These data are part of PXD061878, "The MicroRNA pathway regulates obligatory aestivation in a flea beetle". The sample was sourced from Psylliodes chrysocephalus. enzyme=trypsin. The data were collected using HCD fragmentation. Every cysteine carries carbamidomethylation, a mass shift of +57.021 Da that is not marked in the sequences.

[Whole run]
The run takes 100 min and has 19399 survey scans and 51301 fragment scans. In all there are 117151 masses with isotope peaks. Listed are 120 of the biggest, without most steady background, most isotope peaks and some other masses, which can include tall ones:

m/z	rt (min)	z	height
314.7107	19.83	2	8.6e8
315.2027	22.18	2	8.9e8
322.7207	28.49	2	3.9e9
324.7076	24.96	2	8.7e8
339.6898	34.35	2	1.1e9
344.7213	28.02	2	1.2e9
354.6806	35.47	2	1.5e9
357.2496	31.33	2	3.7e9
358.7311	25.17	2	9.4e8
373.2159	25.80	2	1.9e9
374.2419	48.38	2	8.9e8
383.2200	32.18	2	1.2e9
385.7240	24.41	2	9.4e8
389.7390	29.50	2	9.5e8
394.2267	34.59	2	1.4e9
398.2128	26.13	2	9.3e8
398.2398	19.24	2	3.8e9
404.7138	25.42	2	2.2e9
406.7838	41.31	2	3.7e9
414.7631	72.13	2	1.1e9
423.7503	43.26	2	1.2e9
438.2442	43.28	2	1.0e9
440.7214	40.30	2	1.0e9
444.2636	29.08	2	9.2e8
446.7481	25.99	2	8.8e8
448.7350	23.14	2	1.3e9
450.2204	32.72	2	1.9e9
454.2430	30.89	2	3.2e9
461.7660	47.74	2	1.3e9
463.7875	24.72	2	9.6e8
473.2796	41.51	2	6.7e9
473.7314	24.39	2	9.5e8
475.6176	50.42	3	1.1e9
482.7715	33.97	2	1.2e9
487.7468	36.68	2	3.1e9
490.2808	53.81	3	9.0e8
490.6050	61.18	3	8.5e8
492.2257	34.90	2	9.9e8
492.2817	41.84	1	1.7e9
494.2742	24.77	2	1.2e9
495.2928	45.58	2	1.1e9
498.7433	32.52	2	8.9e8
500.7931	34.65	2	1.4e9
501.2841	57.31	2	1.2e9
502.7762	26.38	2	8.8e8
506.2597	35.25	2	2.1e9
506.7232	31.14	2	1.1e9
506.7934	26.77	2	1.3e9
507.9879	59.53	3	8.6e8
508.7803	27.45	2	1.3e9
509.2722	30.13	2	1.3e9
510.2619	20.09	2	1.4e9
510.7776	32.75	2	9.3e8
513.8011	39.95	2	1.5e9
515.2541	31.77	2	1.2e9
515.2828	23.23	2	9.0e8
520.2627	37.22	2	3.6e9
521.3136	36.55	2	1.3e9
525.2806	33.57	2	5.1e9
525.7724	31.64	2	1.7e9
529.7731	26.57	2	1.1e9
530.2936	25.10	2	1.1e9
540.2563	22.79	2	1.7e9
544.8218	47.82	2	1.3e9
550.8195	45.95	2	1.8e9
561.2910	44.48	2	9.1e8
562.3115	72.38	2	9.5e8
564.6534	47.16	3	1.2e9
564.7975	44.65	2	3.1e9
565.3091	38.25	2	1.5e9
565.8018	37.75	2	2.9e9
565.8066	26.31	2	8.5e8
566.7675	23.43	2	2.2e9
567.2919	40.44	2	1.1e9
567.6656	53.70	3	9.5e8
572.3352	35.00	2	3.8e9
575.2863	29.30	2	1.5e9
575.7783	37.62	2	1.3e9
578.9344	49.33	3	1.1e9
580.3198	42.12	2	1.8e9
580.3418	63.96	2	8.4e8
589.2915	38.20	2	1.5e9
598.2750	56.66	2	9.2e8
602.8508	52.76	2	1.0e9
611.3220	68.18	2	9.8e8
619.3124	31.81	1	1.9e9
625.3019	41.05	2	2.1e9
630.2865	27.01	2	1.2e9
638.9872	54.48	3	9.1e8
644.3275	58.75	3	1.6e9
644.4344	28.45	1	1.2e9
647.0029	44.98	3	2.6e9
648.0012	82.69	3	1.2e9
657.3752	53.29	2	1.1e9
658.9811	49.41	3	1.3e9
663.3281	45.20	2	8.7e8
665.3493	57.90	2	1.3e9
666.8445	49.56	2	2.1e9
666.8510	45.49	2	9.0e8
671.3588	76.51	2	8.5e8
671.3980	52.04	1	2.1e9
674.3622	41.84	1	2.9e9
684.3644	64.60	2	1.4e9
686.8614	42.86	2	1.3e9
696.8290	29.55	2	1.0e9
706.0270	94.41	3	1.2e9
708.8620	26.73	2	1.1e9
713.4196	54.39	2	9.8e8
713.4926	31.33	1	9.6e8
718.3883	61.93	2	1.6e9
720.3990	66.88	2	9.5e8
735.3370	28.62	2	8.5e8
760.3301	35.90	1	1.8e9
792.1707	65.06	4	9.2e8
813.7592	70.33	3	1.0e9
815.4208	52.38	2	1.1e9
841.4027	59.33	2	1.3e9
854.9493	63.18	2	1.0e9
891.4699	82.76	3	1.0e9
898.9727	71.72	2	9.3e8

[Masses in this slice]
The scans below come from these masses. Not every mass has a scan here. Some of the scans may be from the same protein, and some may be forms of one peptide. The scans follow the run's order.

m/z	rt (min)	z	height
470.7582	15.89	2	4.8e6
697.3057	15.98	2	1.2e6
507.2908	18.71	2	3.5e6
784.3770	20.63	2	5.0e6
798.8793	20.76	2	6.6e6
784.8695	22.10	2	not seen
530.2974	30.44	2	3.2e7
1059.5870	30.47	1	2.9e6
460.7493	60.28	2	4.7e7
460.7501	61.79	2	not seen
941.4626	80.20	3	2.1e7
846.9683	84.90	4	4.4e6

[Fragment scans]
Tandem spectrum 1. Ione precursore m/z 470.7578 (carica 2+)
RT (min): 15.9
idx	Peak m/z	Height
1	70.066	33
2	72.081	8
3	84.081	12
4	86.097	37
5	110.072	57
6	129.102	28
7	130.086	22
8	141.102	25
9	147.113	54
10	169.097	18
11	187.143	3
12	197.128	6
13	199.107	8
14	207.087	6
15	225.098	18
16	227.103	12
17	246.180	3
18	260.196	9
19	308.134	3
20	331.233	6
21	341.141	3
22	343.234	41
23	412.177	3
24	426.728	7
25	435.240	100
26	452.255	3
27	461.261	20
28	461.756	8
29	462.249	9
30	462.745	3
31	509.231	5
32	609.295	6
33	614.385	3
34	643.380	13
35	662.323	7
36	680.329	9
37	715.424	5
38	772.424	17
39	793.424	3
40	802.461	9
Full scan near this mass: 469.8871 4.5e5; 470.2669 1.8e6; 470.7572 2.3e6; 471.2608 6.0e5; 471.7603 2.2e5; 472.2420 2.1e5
Interpretation: APENSVPVK, probability 0.99
Peak assignments:
70.066: P immonium
72.081: V immonium
84.081: K-NH3 immonium
129.102: y1-H2O
130.086: y1-NH3
141.102: a2
147.113: y1
169.097: b2
197.128: VP internal
199.107: PE-CO internal
227.103: PE internal
246.180: y2
343.234: y3
412.177: b4
426.728: y8-NH3^2
435.240: y8^2
461.756: precursor-H2O^2
462.249: precursor-NH3^2
643.380: y6
772.424: y7
Further peaks fit a co-eluting peptide: HSTPSVALK, 2+, precursor 470.27. Ions: b2 225.098, y2 260.196, y3 331.233, b6 609.295, y6 614.385, b8 793.424

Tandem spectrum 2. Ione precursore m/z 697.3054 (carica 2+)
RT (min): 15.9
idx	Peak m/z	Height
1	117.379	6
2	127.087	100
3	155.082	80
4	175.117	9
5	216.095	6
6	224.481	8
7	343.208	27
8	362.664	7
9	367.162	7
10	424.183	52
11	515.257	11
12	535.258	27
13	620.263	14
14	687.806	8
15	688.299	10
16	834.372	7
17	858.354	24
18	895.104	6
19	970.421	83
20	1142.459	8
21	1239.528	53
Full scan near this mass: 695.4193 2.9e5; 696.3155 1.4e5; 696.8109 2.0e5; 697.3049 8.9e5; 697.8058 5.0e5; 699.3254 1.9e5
Interpretation: GPPGDPDQN[Deamidated]GDAPR, probability 0.80 or GPPGDPDQ[Deamidated]NGDAPR, probability 0.05
The peaks do not settle the modification site.
Peak assignments (first sequence):
127.087: a2
155.082: b2
175.117: y1
343.208: y3
367.162: PPGD internal
424.183: b5
515.257: y5
620.263: y12^2
688.299: precursor-H2O^2
970.421: y9
1142.459: y11
1239.528: y12

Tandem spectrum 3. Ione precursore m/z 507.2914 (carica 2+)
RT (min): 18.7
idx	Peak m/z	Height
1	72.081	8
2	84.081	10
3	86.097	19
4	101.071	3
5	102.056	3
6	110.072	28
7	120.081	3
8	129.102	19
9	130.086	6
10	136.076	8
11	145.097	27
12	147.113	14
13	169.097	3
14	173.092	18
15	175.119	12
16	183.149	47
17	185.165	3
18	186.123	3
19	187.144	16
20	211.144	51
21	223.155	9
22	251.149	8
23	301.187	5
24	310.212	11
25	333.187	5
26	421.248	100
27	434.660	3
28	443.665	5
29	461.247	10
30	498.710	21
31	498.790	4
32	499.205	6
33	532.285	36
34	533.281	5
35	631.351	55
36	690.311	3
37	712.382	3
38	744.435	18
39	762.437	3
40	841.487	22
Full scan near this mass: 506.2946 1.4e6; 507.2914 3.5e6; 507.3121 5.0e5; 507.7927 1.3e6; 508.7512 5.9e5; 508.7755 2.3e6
Interpretation: TAPLVAQTGR, probability 0.99
Peak assignments:
72.081: V immonium
86.097: L/I immonium
101.071: Q immonium
145.097: a2
169.097: AP internal
173.092: b2
175.119: y1
183.149: PL-CO internal
211.144: PL internal
310.212: PLV internal
333.187: y3
421.248: y8^2
461.247: y4
532.285: y5
631.351: y6
744.435: y7
841.487: y8

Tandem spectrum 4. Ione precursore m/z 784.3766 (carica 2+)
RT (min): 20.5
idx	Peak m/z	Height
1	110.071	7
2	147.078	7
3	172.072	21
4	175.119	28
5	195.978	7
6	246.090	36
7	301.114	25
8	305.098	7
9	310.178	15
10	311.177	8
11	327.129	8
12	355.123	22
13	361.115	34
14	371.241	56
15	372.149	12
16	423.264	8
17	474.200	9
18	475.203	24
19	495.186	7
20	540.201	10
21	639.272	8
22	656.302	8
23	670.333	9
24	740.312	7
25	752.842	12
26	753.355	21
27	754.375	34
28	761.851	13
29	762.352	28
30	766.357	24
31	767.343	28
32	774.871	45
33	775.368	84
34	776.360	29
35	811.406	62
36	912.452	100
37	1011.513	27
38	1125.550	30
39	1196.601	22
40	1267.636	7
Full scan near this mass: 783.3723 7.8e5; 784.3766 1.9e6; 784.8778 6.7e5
Interpretation: GNEAANVTGPNGDPVR, probability 0.99
Peak assignments:
172.072: b2
175.119: y1
301.114: b3
355.123: b4-NH3
371.241: y3
372.149: b4
540.201: b6-NH3
639.272: b7-NH3
656.302: b7
740.312: b8-NH3
754.375: y7
775.368: precursor-H2O^2
811.406: y8
912.452: y9
1011.513: y10
1125.550: y11
1196.601: y12
1267.636: y13

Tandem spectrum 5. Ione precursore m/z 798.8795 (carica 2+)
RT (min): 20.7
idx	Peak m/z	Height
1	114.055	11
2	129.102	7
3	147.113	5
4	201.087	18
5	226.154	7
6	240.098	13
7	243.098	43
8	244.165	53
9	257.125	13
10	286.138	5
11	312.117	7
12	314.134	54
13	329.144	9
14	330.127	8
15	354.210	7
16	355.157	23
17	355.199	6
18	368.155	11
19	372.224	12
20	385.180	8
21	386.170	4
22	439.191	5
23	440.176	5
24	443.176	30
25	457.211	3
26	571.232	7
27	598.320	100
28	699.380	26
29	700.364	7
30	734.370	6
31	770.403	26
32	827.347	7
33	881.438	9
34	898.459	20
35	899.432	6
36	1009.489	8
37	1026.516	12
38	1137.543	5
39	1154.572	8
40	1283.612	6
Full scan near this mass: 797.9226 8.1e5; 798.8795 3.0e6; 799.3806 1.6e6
Interpretation: [Acetyl]-AEAEQQQATPEQPK, probability 0.99
Peak assignments:
114.055: b1
129.102: y1-H2O
147.113: y1
201.087: EA internal
226.154: y2-H2O
243.098: b2
244.165: y2
257.125: QQ internal
286.138: a3
312.117: EAE-H2O internal
314.134: b3
329.144: AEQ internal
330.127: EAE internal
354.210: y3-H2O
355.199: y3-NH3
372.224: y3
385.180: QQQ internal
443.176: b4
571.232: b5
598.320: y5
770.403: y7
827.347: b7
881.438: y8-NH3
898.459: y8
1009.489: y9-NH3
1026.516: y9
1137.543: y10-NH3
1154.572: y10
1283.612: y11

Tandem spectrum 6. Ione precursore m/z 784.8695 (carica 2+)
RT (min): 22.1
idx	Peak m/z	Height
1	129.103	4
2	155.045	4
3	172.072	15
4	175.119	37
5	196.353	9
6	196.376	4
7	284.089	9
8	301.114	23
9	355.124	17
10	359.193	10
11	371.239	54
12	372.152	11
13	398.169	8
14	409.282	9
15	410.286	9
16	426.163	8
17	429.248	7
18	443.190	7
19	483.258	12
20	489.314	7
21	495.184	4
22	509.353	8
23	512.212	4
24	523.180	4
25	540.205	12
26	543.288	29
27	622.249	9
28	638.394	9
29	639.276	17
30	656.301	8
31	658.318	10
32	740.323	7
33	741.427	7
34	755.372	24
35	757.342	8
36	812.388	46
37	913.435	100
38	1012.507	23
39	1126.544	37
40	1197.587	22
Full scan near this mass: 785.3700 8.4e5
Against scan 4, the neutral mass is about 0.99 Da heavier. Recurring here: that scan's b2, b3, b4, b7, y1 and y3. Moved by the same mass: that scan's y7 to 755.372, y8 to 812.388, y9 to 913.435, y10 to 1012.507, y11 to 1126.544.
Interpretation: GNEAANVTGPN[Deamidated]GDPVR, probability 0.99
Peak assignments:
155.045: b2-NH3
172.072: b2
175.119: y1
284.089: b3-NH3
301.114: b3
355.124: b4-NH3
371.239: y3
372.152: b4
426.163: b5-NH3
443.190: b5
540.205: b6-NH3
543.288: y5
639.276: b7-NH3
656.301: b7
658.318: y6
740.323: b8-NH3
755.372: y7
757.342: b8
812.388: y8
913.435: y9
1012.507: y10
1126.544: y11
1197.587: y12

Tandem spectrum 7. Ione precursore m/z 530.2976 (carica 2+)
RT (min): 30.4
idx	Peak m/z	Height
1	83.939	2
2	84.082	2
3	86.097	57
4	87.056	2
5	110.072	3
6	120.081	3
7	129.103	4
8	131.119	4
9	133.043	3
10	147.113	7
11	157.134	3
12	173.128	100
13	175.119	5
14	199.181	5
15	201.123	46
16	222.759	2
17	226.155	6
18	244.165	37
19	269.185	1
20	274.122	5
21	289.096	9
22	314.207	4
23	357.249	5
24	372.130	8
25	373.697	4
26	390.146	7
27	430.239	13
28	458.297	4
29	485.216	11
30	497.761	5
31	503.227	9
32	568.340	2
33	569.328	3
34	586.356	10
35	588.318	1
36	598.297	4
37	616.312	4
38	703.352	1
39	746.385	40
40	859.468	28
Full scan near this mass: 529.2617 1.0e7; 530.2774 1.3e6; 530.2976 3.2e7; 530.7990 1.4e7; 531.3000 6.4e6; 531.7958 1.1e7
Interpretation: SLICQTLPK, probability 0.99
Peak assignments:
84.082: K-NH3 immonium
86.097: L/I immonium
129.103: y1-H2O
133.043: C(cam) immonium
147.113: y1
173.128: a2
201.123: b2
226.155: y2-H2O
244.165: y2
274.122: IC internal
289.096: CQ internal
314.207: b3
357.249: y3
372.130: CQT-H2O internal
373.697: y6^2
390.146: CQT internal
430.239: y7^2
458.297: y4
503.227: ICQT internal
568.340: y5-H2O
569.328: y5-NH3
586.356: y5
746.385: y6
859.468: y7

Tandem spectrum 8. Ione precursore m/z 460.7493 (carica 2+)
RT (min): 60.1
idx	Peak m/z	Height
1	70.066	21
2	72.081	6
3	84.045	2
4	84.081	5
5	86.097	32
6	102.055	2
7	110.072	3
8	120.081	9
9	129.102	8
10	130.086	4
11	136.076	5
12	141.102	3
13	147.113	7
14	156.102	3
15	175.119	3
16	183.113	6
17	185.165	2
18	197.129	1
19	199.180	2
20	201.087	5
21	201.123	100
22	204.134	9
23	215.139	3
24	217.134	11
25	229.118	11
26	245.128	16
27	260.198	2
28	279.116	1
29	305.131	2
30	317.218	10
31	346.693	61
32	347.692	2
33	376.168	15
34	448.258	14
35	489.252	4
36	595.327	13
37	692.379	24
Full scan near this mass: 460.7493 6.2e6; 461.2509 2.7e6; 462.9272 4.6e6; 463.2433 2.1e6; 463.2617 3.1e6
Interpretation: DLPFMIGK, probability 0.85 or DLPFMLGK, probability 0.10
The sequence fits with Ile and with Leu.
Peak assignments (first sequence):
70.066: P immonium
84.081: K-NH3 immonium
86.097: L/I immonium
120.081: F immonium
129.102: y1-H2O
130.086: y1-NH3
147.113: y1
201.123: a2
204.134: y2
217.134: PF-CO internal
229.118: b2
245.128: PF internal
279.116: FM internal
317.218: y3
346.693: y6^2
376.168: PFM internal
448.258: y4
489.252: LPFM internal
595.327: y5
692.379: y6

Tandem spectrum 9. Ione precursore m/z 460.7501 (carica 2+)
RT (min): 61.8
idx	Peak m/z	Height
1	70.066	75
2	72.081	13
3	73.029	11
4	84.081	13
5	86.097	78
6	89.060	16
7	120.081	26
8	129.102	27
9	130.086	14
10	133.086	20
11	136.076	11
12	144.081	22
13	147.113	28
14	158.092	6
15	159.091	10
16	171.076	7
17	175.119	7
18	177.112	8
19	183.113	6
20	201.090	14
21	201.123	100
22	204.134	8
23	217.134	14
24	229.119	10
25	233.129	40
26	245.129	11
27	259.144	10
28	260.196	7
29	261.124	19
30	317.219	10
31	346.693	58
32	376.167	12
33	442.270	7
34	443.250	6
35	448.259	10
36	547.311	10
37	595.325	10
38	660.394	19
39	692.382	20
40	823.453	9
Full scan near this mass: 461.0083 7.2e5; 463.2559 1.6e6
Same precursor as scan 8, but 2 min later. The peaks in common include that scan's b2, y1, y2, y3, y4, y5, y6 and y6^2.
Interpretation: DLPFMIGK, probability 0.85 or DLPFMLGK, probability 0.10
The sequence fits with Ile and with Leu.
Peak assignments (first sequence):
70.066: P immonium
84.081: K-NH3 immonium
86.097: L/I immonium
120.081: F immonium
129.102: y1-H2O
130.086: y1-NH3
147.113: y1
201.123: a2
204.134: y2
217.134: PF-CO internal
229.119: b2
245.129: PF internal
317.219: y3
346.693: y6^2
376.167: PFM internal
448.259: y4
595.325: y5
692.382: y6

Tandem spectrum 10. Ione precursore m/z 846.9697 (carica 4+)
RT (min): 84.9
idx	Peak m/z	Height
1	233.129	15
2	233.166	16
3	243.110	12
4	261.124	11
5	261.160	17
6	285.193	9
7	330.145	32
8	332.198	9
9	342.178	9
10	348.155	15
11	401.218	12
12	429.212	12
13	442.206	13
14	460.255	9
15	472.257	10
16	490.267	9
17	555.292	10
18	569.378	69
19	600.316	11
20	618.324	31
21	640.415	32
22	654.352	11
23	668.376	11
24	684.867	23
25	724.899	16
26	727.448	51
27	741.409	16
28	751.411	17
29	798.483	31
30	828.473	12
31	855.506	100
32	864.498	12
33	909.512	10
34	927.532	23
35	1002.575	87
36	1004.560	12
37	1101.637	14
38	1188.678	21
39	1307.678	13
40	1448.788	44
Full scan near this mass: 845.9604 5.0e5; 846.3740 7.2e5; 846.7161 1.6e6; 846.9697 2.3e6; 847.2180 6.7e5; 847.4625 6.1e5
Interpretation: FLAQSAPLVAQNQLIAAAQPYSVFGASAPLLAR as its M+1 isotope, probability 0.90
Peak assignments:
233.129: PY-CO internal
233.166: a2
243.110: QN internal
261.124: PY internal
261.160: b2
285.193: y5^2
330.145: PYS-H2O internal
332.198: b3
342.178: AAAQ internal
348.155: PYS internal
442.206: AQNQ internal
460.255: b4
569.378: y5
600.316: b6-H2O
618.324: b6
640.415: y6
724.899: y14^2
727.448: y7
798.483: y8
855.506: y9
909.512: b9-H2O
927.532: b9
1002.575: y10
1101.637: y11
1188.678: y12
1448.788: y14

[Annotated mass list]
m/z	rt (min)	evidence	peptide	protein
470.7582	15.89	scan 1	APENSVPVK	Cold-shock domain-containing protein (A0A9P0CRX9)
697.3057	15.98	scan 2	GPPGDPDQN[Deamidated]GDAPR (site uncertain)	Cold-shock domain-containing protein (A0A9P0CRX9)
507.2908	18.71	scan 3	TAPLVAQTGR	Cuticle protein (A0A9P0GGE9)
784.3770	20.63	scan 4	GNEAANVTGPNGDPVR	Cold-shock domain-containing protein (A0A9P0CRX9)
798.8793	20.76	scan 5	[Acetyl]-AEAEQQQATPEQPK	Cold-shock domain-containing protein (A0A9P0CRX9)
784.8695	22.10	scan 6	GNEAANVTGPN[Deamidated]GDPVR	Cold-shock domain-containing protein (A0A9P0CRX9)
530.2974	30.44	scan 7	SLICQTLPK	Uncharacterized protein (A0A9P0CJT7)
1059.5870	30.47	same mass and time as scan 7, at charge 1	SLICQTLPK	Uncharacterized protein (A0A9P0CJT7)
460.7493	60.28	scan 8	DLPFMIGK	Uncharacterized protein (A0A9P0CJT7)
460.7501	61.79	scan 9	DLPFMIGK	Uncharacterized protein (A0A9P0CJT7)
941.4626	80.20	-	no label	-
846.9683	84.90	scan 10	FLAQSAPLVAQNQLIAAAQPYSVFGASAPLLAR as its M+1 isotope	Cuticle protein (A0A9P0GGE9)

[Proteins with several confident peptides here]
- Scans 1, 2, 4, 5 and 6: 4 peptides of Cold-shock domain-containing protein (PSYICH_LOCUS6007, A0A9P0CRX9). These scans cover residues 2-15, 88-103, 194-207 and 282-290 of its 306 residues.
- Scans 3 and 10: 2 peptides of Cuticle protein (PSYICH_LOCUS9883, A0A9P0GGE9). These scans cover residues 182-224 of its 241 residues.
- Scans 7, 8 and 9: 2 peptides of Uncharacterized protein (PSYICH_LOCUS2602, A0A9P0CJT7). These scans cover residues 110-117 and 171-179 of its 222 residues.